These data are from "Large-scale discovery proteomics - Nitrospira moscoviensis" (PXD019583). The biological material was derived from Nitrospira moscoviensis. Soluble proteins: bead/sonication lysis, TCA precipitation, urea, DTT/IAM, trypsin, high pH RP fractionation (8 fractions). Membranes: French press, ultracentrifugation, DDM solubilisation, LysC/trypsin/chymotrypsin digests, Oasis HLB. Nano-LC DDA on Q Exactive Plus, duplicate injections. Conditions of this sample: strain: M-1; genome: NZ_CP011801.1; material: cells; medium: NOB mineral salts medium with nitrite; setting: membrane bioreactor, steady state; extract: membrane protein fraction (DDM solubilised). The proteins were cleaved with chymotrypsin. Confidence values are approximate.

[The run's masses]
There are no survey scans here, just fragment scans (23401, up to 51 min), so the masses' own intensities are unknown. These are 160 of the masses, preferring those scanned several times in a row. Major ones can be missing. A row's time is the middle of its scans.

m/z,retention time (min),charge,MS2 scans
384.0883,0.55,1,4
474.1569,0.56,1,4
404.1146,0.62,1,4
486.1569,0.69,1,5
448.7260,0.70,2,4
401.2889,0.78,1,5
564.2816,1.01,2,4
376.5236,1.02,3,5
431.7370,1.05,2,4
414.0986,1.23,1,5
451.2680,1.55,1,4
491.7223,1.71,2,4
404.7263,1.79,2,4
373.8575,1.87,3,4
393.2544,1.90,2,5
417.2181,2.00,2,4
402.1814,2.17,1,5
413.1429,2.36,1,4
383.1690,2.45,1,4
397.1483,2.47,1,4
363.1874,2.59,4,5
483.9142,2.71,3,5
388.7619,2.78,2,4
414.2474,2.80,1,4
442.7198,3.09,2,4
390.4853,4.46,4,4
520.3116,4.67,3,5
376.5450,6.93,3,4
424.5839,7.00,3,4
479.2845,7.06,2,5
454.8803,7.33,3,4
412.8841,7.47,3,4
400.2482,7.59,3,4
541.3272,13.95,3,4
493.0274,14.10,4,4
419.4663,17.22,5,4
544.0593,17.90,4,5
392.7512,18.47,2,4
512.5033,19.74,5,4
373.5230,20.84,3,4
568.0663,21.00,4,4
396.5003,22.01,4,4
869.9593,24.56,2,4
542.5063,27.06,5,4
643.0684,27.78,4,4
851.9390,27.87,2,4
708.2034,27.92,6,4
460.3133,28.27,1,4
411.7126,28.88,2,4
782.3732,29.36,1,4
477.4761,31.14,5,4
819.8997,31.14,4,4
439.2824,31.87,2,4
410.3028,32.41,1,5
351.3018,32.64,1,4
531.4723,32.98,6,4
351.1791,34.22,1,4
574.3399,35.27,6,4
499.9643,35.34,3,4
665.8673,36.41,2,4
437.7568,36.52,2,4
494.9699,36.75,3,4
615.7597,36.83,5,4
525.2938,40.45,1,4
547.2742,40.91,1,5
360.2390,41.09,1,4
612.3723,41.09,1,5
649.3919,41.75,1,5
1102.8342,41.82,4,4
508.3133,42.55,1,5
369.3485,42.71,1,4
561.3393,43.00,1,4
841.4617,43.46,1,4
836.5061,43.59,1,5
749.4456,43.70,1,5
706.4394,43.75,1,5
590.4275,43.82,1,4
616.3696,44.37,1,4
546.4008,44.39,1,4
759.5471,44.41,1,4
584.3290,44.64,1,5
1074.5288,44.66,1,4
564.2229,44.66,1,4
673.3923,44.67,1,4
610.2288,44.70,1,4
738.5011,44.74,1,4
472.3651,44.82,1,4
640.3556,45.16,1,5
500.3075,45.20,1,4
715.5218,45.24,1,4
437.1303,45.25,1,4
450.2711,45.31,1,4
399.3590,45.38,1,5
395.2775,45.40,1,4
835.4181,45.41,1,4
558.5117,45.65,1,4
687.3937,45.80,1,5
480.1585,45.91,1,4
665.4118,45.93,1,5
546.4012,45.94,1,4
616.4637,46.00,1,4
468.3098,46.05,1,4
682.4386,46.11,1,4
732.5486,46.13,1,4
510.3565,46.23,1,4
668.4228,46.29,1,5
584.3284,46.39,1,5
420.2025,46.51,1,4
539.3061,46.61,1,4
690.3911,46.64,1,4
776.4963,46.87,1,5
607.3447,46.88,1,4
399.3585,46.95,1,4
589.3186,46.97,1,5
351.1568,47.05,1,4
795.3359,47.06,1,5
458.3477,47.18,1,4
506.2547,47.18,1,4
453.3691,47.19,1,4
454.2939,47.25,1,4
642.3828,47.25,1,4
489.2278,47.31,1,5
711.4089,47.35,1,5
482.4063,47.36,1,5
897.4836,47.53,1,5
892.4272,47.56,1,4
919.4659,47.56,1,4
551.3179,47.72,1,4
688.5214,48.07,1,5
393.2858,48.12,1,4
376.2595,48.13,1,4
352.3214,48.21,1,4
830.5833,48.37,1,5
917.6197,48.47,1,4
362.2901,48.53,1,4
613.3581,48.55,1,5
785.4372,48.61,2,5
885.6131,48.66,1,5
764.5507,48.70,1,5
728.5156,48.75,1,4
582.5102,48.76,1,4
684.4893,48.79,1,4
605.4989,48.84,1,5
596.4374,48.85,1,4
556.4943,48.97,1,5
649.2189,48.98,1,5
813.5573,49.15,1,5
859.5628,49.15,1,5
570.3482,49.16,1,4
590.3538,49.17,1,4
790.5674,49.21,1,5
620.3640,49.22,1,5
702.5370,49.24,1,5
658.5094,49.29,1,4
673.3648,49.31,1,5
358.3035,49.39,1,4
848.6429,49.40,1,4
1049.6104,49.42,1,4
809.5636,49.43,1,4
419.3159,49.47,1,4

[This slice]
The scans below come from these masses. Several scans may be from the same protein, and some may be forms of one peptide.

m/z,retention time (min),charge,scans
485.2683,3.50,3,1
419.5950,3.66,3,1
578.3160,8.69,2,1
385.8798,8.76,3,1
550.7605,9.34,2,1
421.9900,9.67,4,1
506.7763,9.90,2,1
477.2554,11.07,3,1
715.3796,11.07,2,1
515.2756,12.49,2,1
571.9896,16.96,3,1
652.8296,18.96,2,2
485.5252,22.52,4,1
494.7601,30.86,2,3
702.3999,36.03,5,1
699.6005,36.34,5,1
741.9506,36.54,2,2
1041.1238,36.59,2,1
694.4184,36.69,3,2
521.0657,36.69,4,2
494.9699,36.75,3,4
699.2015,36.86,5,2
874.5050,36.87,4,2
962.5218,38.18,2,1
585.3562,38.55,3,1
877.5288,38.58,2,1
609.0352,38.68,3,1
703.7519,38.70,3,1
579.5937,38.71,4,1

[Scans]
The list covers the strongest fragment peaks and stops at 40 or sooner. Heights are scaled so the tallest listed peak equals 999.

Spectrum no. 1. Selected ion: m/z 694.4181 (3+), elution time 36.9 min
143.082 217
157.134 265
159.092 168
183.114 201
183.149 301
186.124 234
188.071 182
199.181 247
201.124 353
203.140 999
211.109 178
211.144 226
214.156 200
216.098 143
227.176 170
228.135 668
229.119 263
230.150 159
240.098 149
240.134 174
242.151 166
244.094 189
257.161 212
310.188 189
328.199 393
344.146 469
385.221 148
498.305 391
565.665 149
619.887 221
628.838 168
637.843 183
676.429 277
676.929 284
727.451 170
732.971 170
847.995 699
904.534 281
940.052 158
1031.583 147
Putative IDs: {"AGKAGITKKGVVQILDDLAAL": 0.99}
Source protein: Viral histone-like protein (hupB, A0A0K2GIF8)
Peak annotations:
| m/z | ion |
|---|---|
| 203.140 | y2 |
| 847.995 | b17 2+ |
| 228.135 | internal VQ |
| 344.146 | internal LDD |
| 328.199 | b4 |
| 498.305 | b6 |
| 201.124 | internal LD-CO |
| 676.929 | b14 2+ M+1 |
| 904.534 | b18 2+ |
| 676.429 | b14 2+ |
| 229.119 | internal LD |
| 199.181 | internal IL-CO |
| 186.124 | internal GK |
| 619.887 | b13 2+ |
| 143.082 | internal AA |
| 257.161 | b3 |
| 214.156 | internal QI-CO |
| 310.188 | b4-H2O |
| 240.134 | b3-NH3 |
| 727.451 | b8 |
| 227.176 | internal IL |
| 732.971 | b15 2+ |
| 242.151 | internal QI |
| 230.150 | internal TK |
| 940.052 | b19 2+ |
| 385.221 | b5 |

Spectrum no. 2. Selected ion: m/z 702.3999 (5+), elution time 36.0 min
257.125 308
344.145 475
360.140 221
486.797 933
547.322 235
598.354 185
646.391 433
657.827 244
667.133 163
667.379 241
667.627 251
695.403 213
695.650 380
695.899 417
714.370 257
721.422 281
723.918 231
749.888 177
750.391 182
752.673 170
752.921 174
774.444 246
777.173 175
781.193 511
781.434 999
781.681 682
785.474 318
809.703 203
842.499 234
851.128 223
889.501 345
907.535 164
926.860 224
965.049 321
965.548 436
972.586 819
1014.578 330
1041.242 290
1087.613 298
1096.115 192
Putative IDs: {"AKSM(+15.99)TKSQIADHLAGKAGITKKGVVQILDDLAAL": 0.60, "something unlisted": 0.40}
Source protein: Viral histone-like protein (hupB, A0A0K2GIF8), if the peptide is right
Peak annotations:
| m/z | ion |
|---|---|
| 1041.242 | b30 3+ |
| 714.370 | b13 2+ |
| 657.827 | b12 2+ |
| 926.860 | b27 3+ |
| 750.391 | b14 2+ M+1 |
| 749.888 | b14 2+ |

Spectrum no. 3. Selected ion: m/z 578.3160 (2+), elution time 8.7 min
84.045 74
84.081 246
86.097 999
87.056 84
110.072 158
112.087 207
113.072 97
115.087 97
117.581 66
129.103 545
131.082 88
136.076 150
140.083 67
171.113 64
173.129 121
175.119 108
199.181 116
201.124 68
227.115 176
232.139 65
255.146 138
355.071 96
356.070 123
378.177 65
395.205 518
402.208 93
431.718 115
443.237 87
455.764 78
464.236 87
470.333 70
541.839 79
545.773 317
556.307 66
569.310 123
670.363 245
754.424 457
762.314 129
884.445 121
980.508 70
Putative IDs: {"GTSRPTIGGGPR": 0.90}
Source protein: Uncharacterized protein (NITMOv2_1456, A0A0K2GAA6)
Peak annotations:
| m/z | ion |
|---|---|
| 86.097 | immonium L/I |
| 754.424 | y8 |
| 112.087 | immonium R-NH3 |
| 255.146 | y2-NH3 |
| 569.310 | parent-H2O 2+ |
| 884.445 | b10 |
| 175.119 | y1 |
| 402.208 | b4 |
| 131.082 | a2 |
| 443.237 | y5 |
| 455.764 | y9 2+ |

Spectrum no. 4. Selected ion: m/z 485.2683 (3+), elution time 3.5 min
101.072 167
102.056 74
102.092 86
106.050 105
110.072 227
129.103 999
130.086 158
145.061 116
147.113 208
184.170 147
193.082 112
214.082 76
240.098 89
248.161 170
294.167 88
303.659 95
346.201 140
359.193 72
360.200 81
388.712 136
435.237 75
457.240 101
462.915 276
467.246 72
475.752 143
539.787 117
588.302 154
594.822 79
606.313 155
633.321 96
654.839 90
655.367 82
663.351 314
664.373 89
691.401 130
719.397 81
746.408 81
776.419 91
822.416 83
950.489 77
Putative IDs: {"KHRSAQLEQQTK": 0.99}
Source protein: Putative Tol-Pal system protein YbgF (Modular protein) (NITMOv2_3694, A0A0K2GGL8)
Peak annotations:
| m/z | ion |
|---|---|
| 129.103 | y1-H2O |
| 663.351 | y11 2+ |
| 110.072 | immonium H |
| 147.113 | y1 |
| 248.161 | y2 |
| 101.072 | immonium Q |
| 130.086 | y1-NH3 |
| 539.787 | b9 2+ |
| 633.321 | y5 |
| 654.839 | y11-NH3 2+ |
| 746.408 | y6 |
| 594.822 | y10 2+ |
| 102.056 | immonium E |
| 359.193 | y3-NH3 |
| 467.246 | b8-NH3 2+ |

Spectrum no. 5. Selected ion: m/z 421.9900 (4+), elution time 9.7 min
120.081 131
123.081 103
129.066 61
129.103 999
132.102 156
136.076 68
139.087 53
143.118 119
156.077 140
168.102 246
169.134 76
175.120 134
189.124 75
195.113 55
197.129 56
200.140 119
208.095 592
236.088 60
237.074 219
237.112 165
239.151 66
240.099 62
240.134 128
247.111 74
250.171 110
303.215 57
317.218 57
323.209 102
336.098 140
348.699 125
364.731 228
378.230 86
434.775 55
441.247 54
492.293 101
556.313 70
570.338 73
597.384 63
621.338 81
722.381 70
Putative IDs: {"AKRVDGKLDEQQKGL": 0.90}
Source protein: Putative Tol-Pal system protein YbgF (Modular protein) (NITMOv2_3694, A0A0K2GGL8)
Peak annotations:
| m/z | ion |
|---|---|
| 132.102 | y1 |
| 200.140 | b2 |
| 492.293 | b9 2+ |
| 378.230 | b7 2+ |
| 189.124 | y2 |
| 570.338 | b5 |
| 556.313 | y5-NH3 |
| 317.218 | y3 |
| 434.775 | b8 2+ |

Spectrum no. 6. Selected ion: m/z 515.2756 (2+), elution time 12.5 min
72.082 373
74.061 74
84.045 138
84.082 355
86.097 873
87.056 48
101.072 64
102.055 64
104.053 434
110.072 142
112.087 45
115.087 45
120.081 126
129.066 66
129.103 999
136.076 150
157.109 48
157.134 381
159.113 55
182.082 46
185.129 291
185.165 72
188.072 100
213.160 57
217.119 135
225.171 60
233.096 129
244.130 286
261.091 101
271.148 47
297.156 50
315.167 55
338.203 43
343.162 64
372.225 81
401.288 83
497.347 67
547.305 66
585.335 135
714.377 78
Putative IDs: {"ALMEGGVKPQ": 0.99}
Source protein: Uncharacterized protein (NITMOv2_1456, A0A0K2GAA6)
Peak annotations:
| m/z | ion |
|---|---|
| 86.097 | immonium L/I |
| 104.053 | immonium M |
| 157.134 | a2 |
| 72.082 | immonium V |
| 84.082 | immonium K-NH3 |
| 185.129 | b2 |
| 244.130 | y2 |
| 84.045 | immonium E-H2O |
| 585.335 | y6 |
| 233.096 | internal ME-CO |
| 261.091 | internal ME |
| 372.225 | y3 |
| 714.377 | y7 |
| 129.066 | y1-H2O |
| 101.072 | immonium Q |
| 102.055 | immonium E |
| 343.162 | internal EGGV |

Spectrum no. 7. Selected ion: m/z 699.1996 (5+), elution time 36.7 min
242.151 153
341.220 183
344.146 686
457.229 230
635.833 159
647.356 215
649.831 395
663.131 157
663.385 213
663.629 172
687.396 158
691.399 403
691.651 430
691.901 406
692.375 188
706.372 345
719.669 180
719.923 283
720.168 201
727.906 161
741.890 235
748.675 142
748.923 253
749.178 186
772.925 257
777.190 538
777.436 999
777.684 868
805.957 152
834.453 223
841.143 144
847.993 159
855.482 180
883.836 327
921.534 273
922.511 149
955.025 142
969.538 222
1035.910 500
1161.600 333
Putative IDs: {"AKSMTKSQIADHLAGKAGITKKGVVQILDDLAAL": 0.90}
Source protein: Viral histone-like protein (hupB, A0A0K2GIF8)
Peak annotations:
| m/z | ion |
|---|---|
| 344.146 | internal LDD |
| 1035.910 | b30 3+ |
| 649.831 | b12 2+ |
| 706.372 | b13 2+ |
| 1161.600 | b11 |
| 883.836 | b26 3+ |
| 921.534 | b27 3+ |
| 741.890 | b14 2+ |
| 457.229 | internal ILDD |
| 834.453 | b16 2+ |
| 647.356 | b6 |
| 341.220 | internal VQI |
| 242.151 | internal LAG |
| 841.143 | b25 3+ |
| 955.025 | b19 2+ |

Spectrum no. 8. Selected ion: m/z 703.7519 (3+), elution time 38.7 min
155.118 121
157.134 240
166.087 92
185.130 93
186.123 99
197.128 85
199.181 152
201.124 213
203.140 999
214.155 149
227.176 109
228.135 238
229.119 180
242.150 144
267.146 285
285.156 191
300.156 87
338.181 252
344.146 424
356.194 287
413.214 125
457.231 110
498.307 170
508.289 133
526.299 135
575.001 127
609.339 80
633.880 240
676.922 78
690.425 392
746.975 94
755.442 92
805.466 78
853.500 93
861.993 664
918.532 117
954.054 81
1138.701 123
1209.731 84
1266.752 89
Against scan 1, the neutral mass is about 28.00 Da heavier. Shared peaks include scan 1's y2. Shifted by that mass: scan 1's b3 to 285.156, b4 to 356.194, b5 to 413.214, b6 to 526.299, b8 to 755.442.
Putative IDs: {"(+27.99)-AGKAGITKKGVVQILDDLAAL": 0.85, "something unlisted": 0.15}
Source protein: Viral histone-like protein (hupB, A0A0K2GIF8)
Peak annotations:
| m/z | ion |
|---|---|
| 203.140 | y2 |
| 861.993 | b17 2+ |
| 344.146 | internal LDD |
| 690.425 | b14 2+ |
| 356.194 | b4 |
| 267.146 | b3-H2O |
| 338.181 | b4-H2O |
| 633.880 | b13 2+ |
| 228.135 | internal VQ |
| 201.124 | internal LD-CO |
| 285.156 | b3 |
| 229.119 | internal LD |
| 498.307 | a6 |
| 199.181 | internal IL-CO |
| 214.155 | internal QI-CO |
| 242.150 | internal QI |
| 526.299 | b6 |
| 508.289 | b6-H2O |
| 413.214 | b5 |
| 1138.701 | b12 |
| 918.532 | b18 2+ |
| 457.231 | internal ILDD |
| 227.176 | internal IL |
| 186.123 | internal GK |
| 746.975 | b15 2+ |
| 185.130 | y2-H2O |
| 755.442 | b8 |
| 1266.752 | b13 |
| 300.156 | internal DLA |
| 954.054 | b19 2+ |
| 609.339 | b7-H2O |

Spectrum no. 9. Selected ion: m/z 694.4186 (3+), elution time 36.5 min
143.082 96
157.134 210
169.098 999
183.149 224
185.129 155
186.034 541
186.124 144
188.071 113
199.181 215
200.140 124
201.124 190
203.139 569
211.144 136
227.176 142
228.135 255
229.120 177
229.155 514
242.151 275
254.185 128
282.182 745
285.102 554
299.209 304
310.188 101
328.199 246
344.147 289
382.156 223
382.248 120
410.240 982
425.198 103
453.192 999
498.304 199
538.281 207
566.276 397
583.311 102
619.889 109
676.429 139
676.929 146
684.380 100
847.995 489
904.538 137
Same precursor as scan 1 and at about the same time. The peaks in common include that scan's b4, b6, b13 2+, b14 2+, b17 2+, b18 2+ and y2.
Putative IDs: {"AGKAGITKKGVVQILDDLAAL": 0.90}
Source protein: Viral histone-like protein (hupB, A0A0K2GIF8)
Peak annotations:
| m/z | ion |
|---|---|
| 203.139 | y2 |
| 847.995 | b17 2+ |
| 328.199 | b4 |
| 498.304 | b6 |
| 185.129 | y2-H2O |
| 676.929 | b14 2+ M+1 |
| 676.429 | b14 2+ |
| 904.538 | b18 2+ |
| 619.889 | b13 2+ |
| 310.188 | b4-H2O |

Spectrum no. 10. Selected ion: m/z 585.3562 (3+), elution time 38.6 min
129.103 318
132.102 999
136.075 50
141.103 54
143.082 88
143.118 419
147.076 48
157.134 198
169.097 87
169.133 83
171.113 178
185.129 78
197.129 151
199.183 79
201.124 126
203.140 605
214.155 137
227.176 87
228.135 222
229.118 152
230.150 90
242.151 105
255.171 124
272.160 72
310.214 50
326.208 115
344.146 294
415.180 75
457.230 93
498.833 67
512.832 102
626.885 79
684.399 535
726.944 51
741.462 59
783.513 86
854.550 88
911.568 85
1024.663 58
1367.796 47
Against scan 1, the neutral mass is about 327.19 Da lighter. Recurring here: that scan's y2. Shifted by that mass, divided by the ion's charge: that scan's b14 2+ to 512.832 (b10 2+ here), b17 2+ to 684.399 (b13 2+ here).
Putative IDs: {"GITKKGVVQILDDLAAL": 0.99}
Source protein: Viral histone-like protein (hupB, A0A0K2GIF8)
Peak annotations:
| m/z | ion |
|---|---|
| 132.102 | y1 |
| 203.140 | y2 |
| 684.399 | b13 2+ |
| 143.118 | a2 |
| 344.146 | internal LDD |
| 228.135 | internal VQ |
| 171.113 | b2 |
| 229.118 | internal LD |
| 214.155 | internal QI-CO |
| 201.124 | internal LD-CO |
| 242.151 | internal QI |
| 512.832 | b10 2+ |
| 457.230 | internal ILDD |
| 230.150 | internal TK |
| 143.082 | internal AA |
| 227.176 | internal IL |
| 783.513 | b8 |
| 911.568 | b9 |
| 626.885 | b12 2+ |
| 185.129 | y2-H2O |
| 272.160 | b3 |
| 1024.663 | b10 |
| 1367.796 | b13 |

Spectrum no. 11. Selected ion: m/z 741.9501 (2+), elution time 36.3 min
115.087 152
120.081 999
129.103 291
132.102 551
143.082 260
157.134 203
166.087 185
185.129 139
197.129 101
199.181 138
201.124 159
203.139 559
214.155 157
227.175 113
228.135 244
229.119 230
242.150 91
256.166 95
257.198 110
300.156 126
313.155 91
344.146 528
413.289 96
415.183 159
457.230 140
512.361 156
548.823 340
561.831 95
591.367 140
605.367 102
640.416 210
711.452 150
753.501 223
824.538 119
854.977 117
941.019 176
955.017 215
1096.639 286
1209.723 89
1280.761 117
Against scan 10, this peptide measures about 271.16 Da lighter. Recurring here: scan 10's y1 and y2. Moved by the same mass, divided by the ion's charge: scan 10's b8 to 512.361 (b5 here), b9 to 640.416 (b6 here), b10 to 753.501 (b7 here), b13 to 1096.639 (b10 here), b13 2+ to 548.823 (b10 2+ here).
Putative IDs: {"KKGVVQILDDLAAL": 0.99}
Source protein: Viral histone-like protein (hupB, A0A0K2GIF8)
Peak annotations:
| m/z | ion |
|---|---|
| 203.139 | y2 |
| 132.102 | y1 |
| 344.146 | internal LDD |
| 548.823 | b10 2+ |
| 1096.639 | b10 |
| 753.501 | b7 |
| 640.416 | b6 |
| 415.183 | internal DDLA |
| 512.361 | b5 |
| 457.230 | internal ILDD |
| 185.129 | y2-H2O |
| 300.156 | internal DLA |
| 1280.761 | b12 |
| 257.198 | b2 |
| 605.367 | b11 2+ |
| 413.289 | b4 |
| 256.166 | y3-H2O |
| 1209.723 | b11 |

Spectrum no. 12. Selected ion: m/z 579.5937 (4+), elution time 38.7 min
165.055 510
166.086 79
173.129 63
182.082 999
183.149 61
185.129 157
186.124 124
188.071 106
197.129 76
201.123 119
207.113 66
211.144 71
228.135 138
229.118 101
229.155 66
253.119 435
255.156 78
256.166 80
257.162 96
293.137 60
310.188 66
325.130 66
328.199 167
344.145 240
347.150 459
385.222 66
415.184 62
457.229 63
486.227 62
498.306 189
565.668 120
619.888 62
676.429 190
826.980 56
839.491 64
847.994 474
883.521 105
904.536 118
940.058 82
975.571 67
Compared with scan 9, this peptide measures about 234.11 Da heavier. Recurring here: scan 9's b4, b6, b13 2+, b14 2+, b17 2+ and b18 2+.
Putative IDs: {"AGKAGITKKGVVQILDDLAALAY": 0.90}
Source protein: Viral histone-like protein (hupB, A0A0K2GIF8)
Peak annotations:
| m/z | ion |
|---|---|
| 182.082 | y1 |
| 847.994 | b17 2+ |
| 253.119 | y2 |
| 344.145 | internal LDD |
| 676.429 | b14 2+ |
| 498.306 | b6 |
| 328.199 | b4 |
| 185.129 | internal LA |
| 228.135 | internal VQ |
| 186.124 | internal GK |
| 565.668 | b17 3+ |
| 201.123 | internal LD-CO |
| 904.536 | b18 2+ |
| 229.118 | internal LD |
| 257.162 | b3 |
| 940.058 | b19 2+ |
| 256.166 | internal GVV |
| 975.571 | b20 2+ |
| 385.222 | b5 |
| 310.188 | b4-H2O |
| 839.491 | b17-NH3 2+ |
| 457.229 | internal ILDD |
| 415.184 | internal DDLA |
| 619.888 | b13 2+ |

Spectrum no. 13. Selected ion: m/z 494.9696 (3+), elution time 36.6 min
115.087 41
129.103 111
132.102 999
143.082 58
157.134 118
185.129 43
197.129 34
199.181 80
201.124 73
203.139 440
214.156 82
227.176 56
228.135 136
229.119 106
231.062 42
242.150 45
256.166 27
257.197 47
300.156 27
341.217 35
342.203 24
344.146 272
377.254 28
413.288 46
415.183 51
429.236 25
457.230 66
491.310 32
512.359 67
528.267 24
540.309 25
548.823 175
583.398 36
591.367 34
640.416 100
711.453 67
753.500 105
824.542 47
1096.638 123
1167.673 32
The same neutral mass as scan 11, in a different charge state and at about the same time. The peaks in common include scan 11's b4, b5, b6, b7, b10, b10 2+, y1 and y2.
Putative IDs: {"KKGVVQILDDLAAL": 0.99}
Source protein: Viral histone-like protein (hupB, A0A0K2GIF8)
Peak annotations:
| m/z | ion |
|---|---|
| 132.102 | y1 |
| 203.139 | y2 |
| 344.146 | internal LDD |
| 548.823 | b10 2+ |
| 228.135 | internal VQ |
| 1096.638 | b10 |
| 129.103 | b2 2+ |
| 229.119 | internal LD |
| 753.500 | b7 |
| 640.416 | b6 |
| 214.156 | internal QI-CO |
| 199.181 | internal IL-CO |
| 201.124 | internal LD-CO |
| 512.359 | b5 |
| 457.230 | internal ILDD |
| 143.082 | internal AA |
| 227.176 | internal IL |
| 415.183 | internal DDLA |
| 257.197 | b2 |
| 413.288 | b4 |
| 242.150 | internal QI |
| 185.129 | y2-H2O |
| 231.062 | internal DD |
| 115.087 | internal AA-CO |
| 341.217 | internal VQI |
| 491.310 | b9 2+ |
| 377.254 | b7 2+ |
| 300.156 | internal DLA |
| 256.166 | y3-H2O |
| 540.309 | b10-NH3 2+ |
| 342.203 | internal ILD |

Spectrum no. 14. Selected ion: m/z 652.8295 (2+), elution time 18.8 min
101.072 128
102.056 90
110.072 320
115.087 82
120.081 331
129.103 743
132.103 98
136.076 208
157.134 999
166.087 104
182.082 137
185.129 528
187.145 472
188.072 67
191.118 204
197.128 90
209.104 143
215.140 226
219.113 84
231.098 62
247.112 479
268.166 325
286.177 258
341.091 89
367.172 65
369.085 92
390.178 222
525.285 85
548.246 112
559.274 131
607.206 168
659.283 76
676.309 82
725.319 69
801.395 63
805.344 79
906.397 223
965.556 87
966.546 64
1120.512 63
Putative IDs: {"AITLTEQGTHAY": 0.99}
Source protein: Uncharacterized protein (NITMOv2_1456, A0A0K2GAA6)
Peak annotations:
| m/z | ion |
|---|---|
| 157.134 | a2 |
| 185.129 | b2 |
| 187.145 | internal IT-CO |
| 268.166 | b3-H2O |
| 110.072 | immonium H |
| 286.177 | b3 |
| 215.140 | internal IT |
| 906.397 | y8 |
| 390.178 | y3 |
| 136.076 | immonium Y |
| 209.104 | internal HA |
| 182.082 | y1 |
| 101.072 | immonium Q |
| 548.246 | y5 |
| 197.128 | internal IT-H2O |
| 102.056 | immonium E |
| 676.309 | y6 |
| 805.344 | y7 |
| 659.283 | y6-NH3 |
| 367.172 | internal GTHA |
| 231.098 | internal TE |

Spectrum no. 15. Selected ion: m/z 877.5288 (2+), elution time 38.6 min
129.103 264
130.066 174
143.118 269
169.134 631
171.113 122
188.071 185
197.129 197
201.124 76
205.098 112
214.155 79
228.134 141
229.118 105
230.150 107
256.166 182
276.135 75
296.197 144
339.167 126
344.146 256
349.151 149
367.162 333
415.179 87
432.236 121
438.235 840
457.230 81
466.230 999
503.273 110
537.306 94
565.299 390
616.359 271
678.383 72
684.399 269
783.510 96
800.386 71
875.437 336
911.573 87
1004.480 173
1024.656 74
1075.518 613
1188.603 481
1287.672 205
Same neutral mass as scan 10, in a different charge state and at about the same time. Shared peaks include scan 10's b2, b8, b9, b10 and b13 2+.
Putative IDs: {"GITKKGVVQILDDLAAL": 0.75, "something unlisted": 0.25}
Source protein: Viral histone-like protein (hupB, A0A0K2GIF8), if the peptide is right
Peak annotations:
| m/z | ion |
|---|---|
| 684.399 | b13 2+ |
| 143.118 | a2 |
| 256.166 | y3-H2O |
| 171.113 | b2 |
| 783.510 | b8 |
| 911.573 | b9 |
| 1024.656 | b10 |

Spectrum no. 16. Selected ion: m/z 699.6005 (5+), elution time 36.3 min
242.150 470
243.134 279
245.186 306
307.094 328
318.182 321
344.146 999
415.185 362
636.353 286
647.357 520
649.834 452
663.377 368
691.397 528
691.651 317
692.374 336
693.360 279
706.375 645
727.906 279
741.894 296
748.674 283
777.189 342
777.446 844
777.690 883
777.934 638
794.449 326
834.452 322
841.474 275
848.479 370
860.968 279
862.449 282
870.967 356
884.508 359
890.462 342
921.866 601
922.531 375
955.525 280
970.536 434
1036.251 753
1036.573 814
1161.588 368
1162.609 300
Putative IDs: {"AKSMTKSQIADHLAGKAGITKKGVVQILDDLAAL with an M+2 precursor": 0.60, "something unlisted": 0.40}
Source protein: Viral histone-like protein (hupB, A0A0K2GIF8), if the peptide is right
Peak annotations:
| m/z | ion |
|---|---|
| 706.375 | b13 2+ |
| 647.357 | b6 |
| 649.834 | b12 2+ |
| 1161.588 | b11 |
| 834.452 | b16 2+ |
| 741.894 | b14 2+ |
| 862.449 | b8 |
| 860.968 | b17-H2O 2+ |

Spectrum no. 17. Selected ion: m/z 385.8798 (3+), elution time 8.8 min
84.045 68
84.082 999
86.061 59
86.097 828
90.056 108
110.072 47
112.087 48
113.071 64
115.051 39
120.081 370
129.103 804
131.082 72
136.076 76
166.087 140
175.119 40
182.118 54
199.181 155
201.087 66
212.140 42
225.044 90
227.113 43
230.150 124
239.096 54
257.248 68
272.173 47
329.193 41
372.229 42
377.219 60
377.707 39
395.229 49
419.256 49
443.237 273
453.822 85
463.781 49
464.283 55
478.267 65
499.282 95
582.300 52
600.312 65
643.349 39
Putative IDs: {"GTSRPTIGGGPR": 0.99}
Source protein: Uncharacterized protein (NITMOv2_1456, A0A0K2GAA6)
Peak annotations:
| m/z | ion |
|---|---|
| 86.097 | immonium L/I |
| 443.237 | y5 |
| 499.282 | y10 2+ |
| 131.082 | a2 |
| 600.312 | b6 |
| 582.300 | b6-H2O |
| 112.087 | immonium R-NH3 |
| 272.173 | y2 |
| 329.193 | y3 |
| 175.119 | y1 |

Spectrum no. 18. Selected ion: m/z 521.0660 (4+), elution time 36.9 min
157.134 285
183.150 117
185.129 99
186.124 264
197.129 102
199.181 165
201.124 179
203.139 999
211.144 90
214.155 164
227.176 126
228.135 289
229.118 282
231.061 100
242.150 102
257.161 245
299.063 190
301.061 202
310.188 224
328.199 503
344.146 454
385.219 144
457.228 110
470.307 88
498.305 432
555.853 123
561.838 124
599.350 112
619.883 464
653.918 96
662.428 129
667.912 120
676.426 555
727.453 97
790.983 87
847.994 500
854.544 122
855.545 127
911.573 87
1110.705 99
The same neutral mass as scan 9, at another charge and at about the same time. Shared peaks include that scan's b4, b6, b13 2+, b14 2+, b17 2+ and y2.
Putative IDs: {"AGKAGITKKGVVQILDDLAAL": 0.99}
Source protein: Viral histone-like protein (hupB, A0A0K2GIF8)
Peak annotations:
| m/z | ion |
|---|---|
| 203.139 | y2 |
| 676.426 | b14 2+ |
| 328.199 | b4 |
| 847.994 | b17 2+ |
| 619.883 | b13 2+ |
| 344.146 | internal LDD |
| 498.305 | b6 |
| 228.135 | internal VQ |
| 229.118 | internal LD |
| 186.124 | internal GK |
| 257.161 | b3 |
| 310.188 | b4-H2O |
| 201.124 | internal LD-CO |
| 199.181 | internal IL-CO |
| 214.155 | internal QI-CO |
| 385.219 | b5 |
| 855.545 | b9 |
| 227.176 | internal IL |
| 555.853 | b12 2+ |
| 667.912 | b14-NH3 2+ |
| 599.350 | b7 |
| 457.228 | internal ILDD |
| 242.150 | internal QI |
| 231.061 | internal DD |
| 1110.705 | b12 |
| 185.129 | y2-H2O |
| 727.453 | b8 |
| 470.307 | a6 |

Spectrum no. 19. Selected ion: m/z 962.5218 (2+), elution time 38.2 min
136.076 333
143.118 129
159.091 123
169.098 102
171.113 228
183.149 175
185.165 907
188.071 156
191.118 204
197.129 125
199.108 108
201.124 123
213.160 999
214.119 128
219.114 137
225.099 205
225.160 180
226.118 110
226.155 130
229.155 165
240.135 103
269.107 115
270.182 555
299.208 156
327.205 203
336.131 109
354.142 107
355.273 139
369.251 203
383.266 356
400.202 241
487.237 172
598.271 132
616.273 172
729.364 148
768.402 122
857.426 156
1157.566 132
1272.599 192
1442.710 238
Putative IDs: {"IVIGVGLDTAQQIESHML": 0.98}
Source protein: Protein translocase subunit SecY (secY, A0A0K2G9W1)
Peak annotations:
| m/z | ion |
|---|---|
| 213.160 | b2 |
| 185.165 | a2 |
| 270.182 | internal VIG |
| 383.266 | b4 |
| 400.202 | y3 |
| 1442.710 | y13 |
| 171.113 | internal IG |
| 225.099 | internal SH |
| 327.205 | internal IGVG |
| 369.251 | internal VIGV |
| 1272.599 | y11 |
| 487.237 | y4 |
| 616.273 | y5 |
| 857.426 | y7 |
| 729.364 | y6 |
| 355.273 | a4 |
| 598.271 | y5-H2O |
| 1157.566 | y10 |
| 143.118 | internal IG-CO |
| 214.119 | internal GVG |
| 269.107 | internal HM |
| 336.131 | internal ESH-H2O |
| 354.142 | internal ESH |

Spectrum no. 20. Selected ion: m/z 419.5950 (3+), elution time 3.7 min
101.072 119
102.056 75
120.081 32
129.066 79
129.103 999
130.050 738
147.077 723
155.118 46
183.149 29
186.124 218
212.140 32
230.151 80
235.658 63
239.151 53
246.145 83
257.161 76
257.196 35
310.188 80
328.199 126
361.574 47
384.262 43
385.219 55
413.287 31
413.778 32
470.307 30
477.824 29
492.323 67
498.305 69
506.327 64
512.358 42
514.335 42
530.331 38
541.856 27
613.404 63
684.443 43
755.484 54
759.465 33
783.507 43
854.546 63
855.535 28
Relative to scan 1, this peptide measures about 824.47 Da lighter. The peaks in common include that scan's b3, b4, b5 and b6.
Putative IDs: {"AGKAGITKKGVVQ": 0.99}
Source protein: Viral histone-like protein (hupB, A0A0K2GIF8)
Peak annotations:
| m/z | ion |
|---|---|
| 130.050 | y1-NH3 |
| 147.077 | y1 |
| 186.124 | internal GK |
| 328.199 | b4 |
| 101.072 | a2 |
| 246.145 | y2 |
| 230.151 | internal TK |
| 310.188 | b4-H2O |
| 129.066 | b2 |
| 257.161 | b3 |
| 498.305 | b6 |
| 854.546 | y8-H2O |
| 385.219 | b5 |
| 239.151 | b3-H2O |
| 384.262 | internal KGVV |
| 530.331 | y5 |
| 257.196 | internal KK |
| 212.140 | internal TK-H2O |
| 413.287 | internal KKGV |
| 470.307 | a6 |
| 855.535 | b9 |

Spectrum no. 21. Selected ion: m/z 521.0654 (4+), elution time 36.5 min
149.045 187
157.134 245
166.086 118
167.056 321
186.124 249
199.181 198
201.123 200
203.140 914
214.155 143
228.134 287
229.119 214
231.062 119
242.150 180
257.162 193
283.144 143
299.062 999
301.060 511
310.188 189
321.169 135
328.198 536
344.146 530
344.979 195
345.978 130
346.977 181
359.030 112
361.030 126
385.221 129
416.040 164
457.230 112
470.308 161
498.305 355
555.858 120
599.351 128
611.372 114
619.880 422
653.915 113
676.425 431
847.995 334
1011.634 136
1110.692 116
Same neutral mass as scan 1, at another charge and at about the same time. Shared peaks include scan 1's b3, b4, b5, b6, b13 2+, b14 2+, b17 2+ and y2.
Putative IDs: {"AGKAGITKKGVVQILDDLAAL": 0.99}
Source protein: Viral histone-like protein (hupB, A0A0K2GIF8)
Peak annotations:
| m/z | ion |
|---|---|
| 203.140 | y2 |
| 328.198 | b4 |
| 344.146 | internal LDD |
| 676.425 | b14 2+ |
| 619.880 | b13 2+ |
| 498.305 | b6 |
| 847.995 | b17 2+ |
| 228.134 | internal VQ |
| 186.124 | internal GK |
| 229.119 | internal LD |
| 201.123 | internal LD-CO |
| 257.162 | b3 |
| 310.188 | b4-H2O |
| 242.150 | internal QI |
| 470.308 | a6 |
| 214.155 | internal QI-CO |
| 1011.634 | b11 |
| 385.221 | b5 |
| 599.351 | b7 |
| 555.858 | b12 2+ |
| 231.062 | internal DD |
| 1110.692 | b12 |
| 611.372 | b13-NH3 2+ |
| 457.230 | internal ILDD |

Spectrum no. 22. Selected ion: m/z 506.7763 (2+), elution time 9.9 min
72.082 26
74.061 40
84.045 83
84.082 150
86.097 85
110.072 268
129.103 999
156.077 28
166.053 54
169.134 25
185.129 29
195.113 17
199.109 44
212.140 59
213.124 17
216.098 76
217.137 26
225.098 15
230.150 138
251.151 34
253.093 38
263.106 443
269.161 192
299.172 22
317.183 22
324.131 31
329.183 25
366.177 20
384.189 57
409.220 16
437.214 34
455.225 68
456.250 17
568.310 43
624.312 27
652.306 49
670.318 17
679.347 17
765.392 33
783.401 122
Putative IDs: {"TKSQIADHL": 0.99}
Source protein: Viral histone-like protein (hupB, A0A0K2GIF8)
Peak annotations:
| m/z | ion |
|---|---|
| 110.072 | immonium H |
| 269.161 | y2 |
| 84.082 | immonium K-NH3 |
| 230.150 | b2 |
| 783.401 | y7 |
| 86.097 | immonium L/I |
| 84.045 | immonium Q-NH3 |
| 455.225 | y4 |
| 212.140 | b2-H2O |
| 384.189 | y3 |
| 568.310 | y5 |
| 74.061 | a1 |
| 251.151 | y2-H2O |
| 437.214 | y4-H2O |
| 765.392 | y7-H2O |
| 324.131 | internal ADH |
| 329.183 | internal SQI |
| 299.172 | b3-H2O |
| 317.183 | b3 |
| 366.177 | y3-H2O |
| 679.347 | y6-NH3 |
| 456.250 | y8 2+ |
| 213.124 | b2-NH3 |

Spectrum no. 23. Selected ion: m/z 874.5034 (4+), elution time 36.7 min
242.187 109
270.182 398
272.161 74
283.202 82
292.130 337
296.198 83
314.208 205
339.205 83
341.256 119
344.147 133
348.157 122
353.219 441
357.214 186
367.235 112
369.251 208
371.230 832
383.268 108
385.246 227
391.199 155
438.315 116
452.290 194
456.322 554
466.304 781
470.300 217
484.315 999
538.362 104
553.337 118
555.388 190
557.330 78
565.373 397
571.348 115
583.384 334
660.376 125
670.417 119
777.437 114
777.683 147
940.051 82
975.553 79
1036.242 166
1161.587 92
Putative IDs: {"AKSMTKSQIADHLAGKAGITKKGVVQILDDLAAL with an M+3 precursor": 0.60, "something unlisted": 0.40}
Source protein: Viral histone-like protein (hupB, A0A0K2GIF8), if the peptide is right
Peak annotations:
| m/z | ion |
|---|---|
| 369.251 | y4-H2O |
| 1161.587 | b11 |

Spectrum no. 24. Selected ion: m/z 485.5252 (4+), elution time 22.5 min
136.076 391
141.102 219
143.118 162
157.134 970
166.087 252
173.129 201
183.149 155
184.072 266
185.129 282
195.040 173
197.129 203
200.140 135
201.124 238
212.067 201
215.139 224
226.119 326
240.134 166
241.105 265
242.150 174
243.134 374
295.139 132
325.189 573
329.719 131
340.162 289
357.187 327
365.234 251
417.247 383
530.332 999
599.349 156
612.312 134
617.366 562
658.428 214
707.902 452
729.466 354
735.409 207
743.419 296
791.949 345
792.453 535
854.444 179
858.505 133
Putative IDs: {"KNNPATARDIEAKLREL": 0.99}
Source protein: Protein RecA (recA, A0A0K2GE94)
Peak annotations:
| m/z | ion |
|---|---|
| 530.332 | y4 |
| 792.453 | y14 2+ M+1 |
| 707.902 | y12 2+ |
| 417.247 | y3 |
| 243.134 | y2-H2O |
| 729.466 | y6 |
| 791.949 | y14 2+ |
| 357.187 | b3 |
| 226.119 | b2-NH3 |
| 743.419 | y13 2+ |
| 340.162 | b3-NH3 |
| 365.234 | y6 2+ |
| 658.428 | y5 |
| 200.140 | internal AK |
| 612.312 | internal PATARD |
| 858.505 | y7 |
| 329.719 | y5 2+ |

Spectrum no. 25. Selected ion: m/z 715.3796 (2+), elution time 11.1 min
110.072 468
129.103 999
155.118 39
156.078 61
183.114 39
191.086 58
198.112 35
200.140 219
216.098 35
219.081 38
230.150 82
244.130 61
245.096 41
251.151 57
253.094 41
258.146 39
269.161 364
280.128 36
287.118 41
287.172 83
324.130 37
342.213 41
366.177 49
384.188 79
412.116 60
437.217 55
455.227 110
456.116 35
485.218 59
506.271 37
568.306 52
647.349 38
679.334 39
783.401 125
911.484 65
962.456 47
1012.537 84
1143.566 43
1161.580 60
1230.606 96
Compared with scan 22, the neutral mass is about 417.21 Da heavier. Recurring here: that scan's y2, y3, y4, y5 and y7. Moved by the same mass: that scan's b2 to 647.349 (b6 here).
Putative IDs: {"AKSMTKSQIADHL": 0.99}
Source protein: Viral histone-like protein (hupB, A0A0K2GIF8)
Peak annotations:
| m/z | ion |
|---|---|
| 110.072 | immonium H |
| 269.161 | y2 |
| 200.140 | b2 |
| 783.401 | y7 |
| 455.227 | y4 |
| 1230.606 | y11 |
| 1012.537 | y9 |
| 287.172 | b3 |
| 230.150 | internal TK |
| 384.188 | y3 |
| 911.484 | y8 |
| 1161.580 | b11 |
| 251.151 | y2-H2O |
| 437.217 | y4-H2O |
| 568.306 | y5 |
| 366.177 | y3-H2O |
| 1143.566 | y10 |
| 253.094 | internal DH |
| 183.114 | b2-NH3 |
| 679.334 | y6-NH3 |
| 647.349 | b6 |
| 324.130 | internal ADH |
| 216.098 | internal SQ |

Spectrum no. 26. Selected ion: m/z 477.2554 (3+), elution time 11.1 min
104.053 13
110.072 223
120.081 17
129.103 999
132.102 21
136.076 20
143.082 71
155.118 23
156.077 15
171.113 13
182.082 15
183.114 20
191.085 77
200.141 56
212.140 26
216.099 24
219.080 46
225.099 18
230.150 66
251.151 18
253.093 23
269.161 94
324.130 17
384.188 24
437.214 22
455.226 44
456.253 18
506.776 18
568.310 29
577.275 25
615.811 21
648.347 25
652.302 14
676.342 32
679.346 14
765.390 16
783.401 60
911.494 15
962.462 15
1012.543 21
The same neutral mass as scan 25, in a different charge state and at about the same time. The peaks in common include scan 25's b2, y2, y3, y4, y5, y7, y8 and y9.
Putative IDs: {"AKSMTKSQIADHL": 0.99}
Source protein: Viral histone-like protein (hupB, A0A0K2GIF8)
Peak annotations:
| m/z | ion |
|---|---|
| 110.072 | immonium H |
| 269.161 | y2 |
| 783.401 | y7 |
| 200.141 | b2 |
| 455.226 | y4 |
| 568.310 | y5 |
| 384.188 | y3 |
| 437.214 | y4-H2O |
| 615.811 | y11 2+ |
| 132.102 | y1 |
| 1012.543 | y9 |
| 183.114 | b2-NH3 |
| 456.253 | y8 2+ |
| 506.776 | y9 2+ |
| 251.151 | y2-H2O |
| 324.130 | internal ADH |
| 765.390 | y7-H2O |
| 911.494 | y8 |
| 679.346 | y6-NH3 |
| 104.053 | immonium M |

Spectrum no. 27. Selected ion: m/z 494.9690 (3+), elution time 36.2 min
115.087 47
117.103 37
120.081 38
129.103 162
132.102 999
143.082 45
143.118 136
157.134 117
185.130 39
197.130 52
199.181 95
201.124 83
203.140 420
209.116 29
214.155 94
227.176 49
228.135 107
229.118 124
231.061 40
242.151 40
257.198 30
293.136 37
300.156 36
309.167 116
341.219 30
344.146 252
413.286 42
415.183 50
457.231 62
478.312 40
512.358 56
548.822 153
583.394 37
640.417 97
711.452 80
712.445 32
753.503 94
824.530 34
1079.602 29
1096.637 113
Same neutral mass as scan 11, at another charge and at about the same time. Shared peaks include scan 11's b4, b5, b6, b7, b10, b10 2+, y1 and y2.
Putative IDs: {"KKGVVQILDDLAAL": 0.99}
Source protein: Viral histone-like protein (hupB, A0A0K2GIF8)
Peak annotations:
| m/z | ion |
|---|---|
| 132.102 | y1 |
| 203.140 | y2 |
| 344.146 | internal LDD |
| 129.103 | b2 2+ |
| 548.822 | b10 2+ |
| 229.118 | internal LD |
| 1096.637 | b10 |
| 228.135 | internal VQ |
| 640.417 | b6 |
| 199.181 | internal IL-CO |
| 214.155 | internal QI-CO |
| 753.503 | b7 |
| 201.124 | internal LD-CO |
| 457.231 | internal ILDD |
| 512.358 | b5 |
| 415.183 | internal DDLA |
| 227.176 | internal IL |
| 115.087 | internal AA-CO |
| 143.082 | internal AA |
| 413.286 | b4 |
| 231.061 | internal DD |
| 242.151 | internal QI |
| 185.130 | y2-H2O |
| 300.156 | internal DLA |
| 257.198 | b2 |
| 341.219 | internal VQI |
| 1079.602 | b10-NH3 |

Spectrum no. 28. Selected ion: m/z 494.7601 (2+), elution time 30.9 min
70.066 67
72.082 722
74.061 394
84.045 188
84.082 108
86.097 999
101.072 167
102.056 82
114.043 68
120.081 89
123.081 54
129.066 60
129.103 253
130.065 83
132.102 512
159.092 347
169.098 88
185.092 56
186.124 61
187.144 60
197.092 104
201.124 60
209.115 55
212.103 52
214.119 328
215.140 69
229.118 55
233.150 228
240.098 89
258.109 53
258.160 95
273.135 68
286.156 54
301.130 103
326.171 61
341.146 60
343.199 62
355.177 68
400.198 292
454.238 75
Putative IDs: no peptide assigned

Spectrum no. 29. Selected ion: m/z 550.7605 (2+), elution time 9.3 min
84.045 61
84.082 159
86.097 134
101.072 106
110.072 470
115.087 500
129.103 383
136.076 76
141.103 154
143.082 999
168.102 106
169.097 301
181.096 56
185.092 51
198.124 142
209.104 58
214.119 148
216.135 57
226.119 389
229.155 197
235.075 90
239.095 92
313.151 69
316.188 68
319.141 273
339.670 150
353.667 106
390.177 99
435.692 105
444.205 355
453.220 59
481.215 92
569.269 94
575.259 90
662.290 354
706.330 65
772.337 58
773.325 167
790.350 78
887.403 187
Putative IDs: {"AAAPQSGQAHY": 0.99}
Source protein: Uncharacterized protein (NITMOv2_1456, A0A0K2GAA6)
Peak annotations:
| m/z | ion |
|---|---|
| 143.082 | b2 |
| 115.087 | a2 |
| 110.072 | immonium H |
| 226.119 | internal PQ |
| 444.205 | y8 2+ |
| 662.290 | y6 |
| 169.097 | internal AP |
| 319.141 | y2 |
| 887.403 | y8 |
| 773.325 | y7-NH3 |
| 141.103 | internal AP-CO |
| 214.119 | b3 |
| 198.124 | internal PQ-CO |
| 101.072 | immonium Q |
| 435.692 | y8-NH3 2+ |
| 390.177 | y3 |
| 569.269 | internal PQSGQA |
| 575.259 | y5 |
| 790.350 | y7 |
| 136.076 | immonium Y |
| 313.151 | internal PQS |
| 84.045 | immonium Q-NH3 |
| 209.104 | internal AH |
| 772.337 | y7-H2O |

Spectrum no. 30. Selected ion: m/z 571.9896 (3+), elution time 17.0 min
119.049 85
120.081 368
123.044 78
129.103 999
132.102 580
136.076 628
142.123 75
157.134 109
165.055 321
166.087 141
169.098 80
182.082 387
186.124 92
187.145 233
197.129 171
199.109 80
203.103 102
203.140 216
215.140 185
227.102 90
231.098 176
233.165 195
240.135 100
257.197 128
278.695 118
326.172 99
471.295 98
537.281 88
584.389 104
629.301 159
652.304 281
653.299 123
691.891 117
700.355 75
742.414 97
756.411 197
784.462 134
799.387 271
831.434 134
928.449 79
Putative IDs: {"KKDVIEAVQRTNEAL": 0.99}
Source protein: Putative Tol-Pal system protein YbgF (Modular protein) (NITMOv2_3694, A0A0K2GGL8)
Peak annotations:
| m/z | ion |
|---|---|
| 129.103 | b2 2+ |
| 132.102 | y1 |
| 203.140 | y2 |
| 756.411 | b13 2+ |
| 831.434 | y7 |
| 784.462 | b7 |
| 257.197 | b2 |
| 691.891 | b12 2+ |
| 471.295 | b4 |

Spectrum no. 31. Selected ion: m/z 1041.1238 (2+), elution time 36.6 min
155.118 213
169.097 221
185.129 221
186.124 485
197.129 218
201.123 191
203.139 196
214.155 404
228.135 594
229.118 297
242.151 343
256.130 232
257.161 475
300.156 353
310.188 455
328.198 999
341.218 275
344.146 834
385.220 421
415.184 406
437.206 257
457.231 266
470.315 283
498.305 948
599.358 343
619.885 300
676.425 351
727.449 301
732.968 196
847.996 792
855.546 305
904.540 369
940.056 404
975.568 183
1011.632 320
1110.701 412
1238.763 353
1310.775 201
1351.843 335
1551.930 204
Same neutral mass as scan 21, in a different charge state and at about the same time. Recurring here: scan 21's b6, b7, b11, b12, b13 2+, b14 2+, b17 2+ and y2.
Putative IDs: {"AGKAGITKKGVVQILDDLAAL": 0.99}
Source protein: Viral histone-like protein (hupB, A0A0K2GIF8)
Peak annotations:
| m/z | ion |
|---|---|
| 328.198 | b4 |
| 498.305 | b6 |
| 344.146 | internal LDD |
| 847.996 | b17 2+ |
| 228.135 | internal VQ |
| 186.124 | internal GK |
| 257.161 | b3 |
| 310.188 | b4-H2O |
| 385.220 | b5 |
| 1110.701 | b12 |
| 415.184 | internal DDLA |
| 940.056 | b19 2+ |
| 214.155 | internal QI-CO |
| 904.540 | b18 2+ |
| 300.156 | internal DLA |
| 1238.763 | b13 |
| 676.425 | b14 2+ |
| 242.151 | internal QI |
| 599.358 | b7 |
| 1351.843 | b14 |
| 1011.632 | b11 |
| 855.546 | b9 |
| 727.449 | b8 |
| 619.885 | b13 2+ |
| 229.118 | internal LD |
| 341.218 | internal VQI |
| 457.231 | internal ILDD |
| 185.129 | y2-H2O |
| 732.968 | b15 2+ |
| 203.139 | y2 |
| 201.123 | internal LD-CO |
| 975.568 | b20 2+ |

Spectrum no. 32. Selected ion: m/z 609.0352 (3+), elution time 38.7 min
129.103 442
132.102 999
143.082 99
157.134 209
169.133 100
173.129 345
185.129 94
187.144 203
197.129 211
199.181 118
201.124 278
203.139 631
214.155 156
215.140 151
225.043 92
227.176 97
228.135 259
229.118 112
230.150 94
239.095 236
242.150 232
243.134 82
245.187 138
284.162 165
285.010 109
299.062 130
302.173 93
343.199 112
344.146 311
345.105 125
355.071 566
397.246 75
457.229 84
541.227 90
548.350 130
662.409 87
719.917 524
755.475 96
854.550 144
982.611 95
Relative to scan 10, the neutral mass is about 71.04 Da heavier. Shared peaks include scan 10's y1 and y2. Shifted by that mass, divided by the ion's charge: scan 10's b2 to 242.150 (b3 here), b3 to 343.199 (b4 here), b8 to 854.550 (b9 here), b9 to 982.611 (b10 here), b10 2+ to 548.350 (b11 2+ here).
Putative IDs: {"AGITKKGVVQILDDLAAL": 0.99}
Source protein: Viral histone-like protein (hupB, A0A0K2GIF8)
Peak annotations:
| m/z | ion |
|---|---|
| 132.102 | y1 |
| 203.139 | y2 |
| 719.917 | b14 2+ |
| 344.146 | internal LDD |
| 242.150 | b3 |
| 214.155 | a3 |
| 854.550 | b9 |
| 548.350 | b11 2+ |
| 343.199 | b4 |
| 755.475 | b8 |
| 982.611 | b10 |
| 185.129 | y2-H2O |
| 662.409 | b13 2+ |
| 457.229 | internal ILDD |

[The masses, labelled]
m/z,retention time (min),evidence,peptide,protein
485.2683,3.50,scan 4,KHRSAQLEQQTK,Putative Tol-Pal system protein YbgF (Modular protein) (A0A0K2GGL8)
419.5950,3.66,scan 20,AGKAGITKKGVVQ,hupB
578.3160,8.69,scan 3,GTSRPTIGGGPR,Uncharacterized protein (A0A0K2GAA6)
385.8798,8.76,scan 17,GTSRPTIGGGPR,Uncharacterized protein (A0A0K2GAA6)
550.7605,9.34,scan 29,AAAPQSGQAHY,Uncharacterized protein (A0A0K2GAA6)
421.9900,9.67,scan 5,AKRVDGKLDEQQKGL,Putative Tol-Pal system protein YbgF (Modular protein) (A0A0K2GGL8)
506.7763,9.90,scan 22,TKSQIADHL,hupB
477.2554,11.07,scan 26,AKSMTKSQIADHL,hupB
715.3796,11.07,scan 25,AKSMTKSQIADHL,hupB
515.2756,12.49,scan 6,ALMEGGVKPQ,Uncharacterized protein (A0A0K2GAA6)
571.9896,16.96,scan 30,KKDVIEAVQRTNEAL,Putative Tol-Pal system protein YbgF (Modular protein) (A0A0K2GGL8)
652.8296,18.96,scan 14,AITLTEQGTHAY,Uncharacterized protein (A0A0K2GAA6)
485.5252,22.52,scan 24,KNNPATARDIEAKLREL,recA
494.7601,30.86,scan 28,not assigned,-
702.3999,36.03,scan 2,AKSM(+15.99)TKSQIADHLAGKAGITKKGVVQILDDLAAL (uncertain),"hupB, if the peptide is right"
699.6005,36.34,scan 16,AKSMTKSQIADHLAGKAGITKKGVVQILDDLAAL with an M+2 precursor (uncertain),"hupB, if the peptide is right"
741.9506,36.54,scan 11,KKGVVQILDDLAAL,hupB
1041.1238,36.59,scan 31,AGKAGITKKGVVQILDDLAAL,hupB
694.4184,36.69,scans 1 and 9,AGKAGITKKGVVQILDDLAAL,hupB
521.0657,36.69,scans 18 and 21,AGKAGITKKGVVQILDDLAAL,hupB
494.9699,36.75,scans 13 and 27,KKGVVQILDDLAAL,hupB
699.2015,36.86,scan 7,AKSMTKSQIADHLAGKAGITKKGVVQILDDLAAL,hupB
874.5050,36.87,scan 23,AKSMTKSQIADHLAGKAGITKKGVVQILDDLAAL with an M+3 precursor (uncertain),"hupB, if the peptide is right"
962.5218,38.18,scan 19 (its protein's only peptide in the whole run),IVIGVGLDTAQQIESHML,secY (rests on one peptide)
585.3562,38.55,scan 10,GITKKGVVQILDDLAAL,hupB
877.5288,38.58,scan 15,GITKKGVVQILDDLAAL (uncertain),"hupB, if the peptide is right"
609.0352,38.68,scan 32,AGITKKGVVQILDDLAAL,hupB
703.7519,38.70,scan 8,(+27.99)-AGKAGITKKGVVQILDDLAAL,hupB
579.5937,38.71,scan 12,AGKAGITKKGVVQILDDLAALAY,hupB

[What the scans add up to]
- Scans 1, 7, 8, 9, 10, 11, 12, 13, 18, 20, 21, 22, 25, 26, 27, 31 and 32: 9 peptides of Viral histone-like protein (hupB, A0A0K2GIF8). These scans cover residues 2-37 of its 96 residues. Scans 2, 15, 16 and 23 may belong here too.
- Scans 3, 6, 14, 17 and 29: 4 peptides of Uncharacterized protein (NITMOv2_1456, A0A0K2GAA6). These scans cover residues 32-53, 70-80 and 136-147 of its 147 residues.
- Scans 4, 5 and 30: 3 peptides of Putative Tol-Pal system protein YbgF (Modular protein) (NITMOv2_3694, A0A0K2GGL8). These scans cover residues 104-115 and 165-194 of its 529 residues.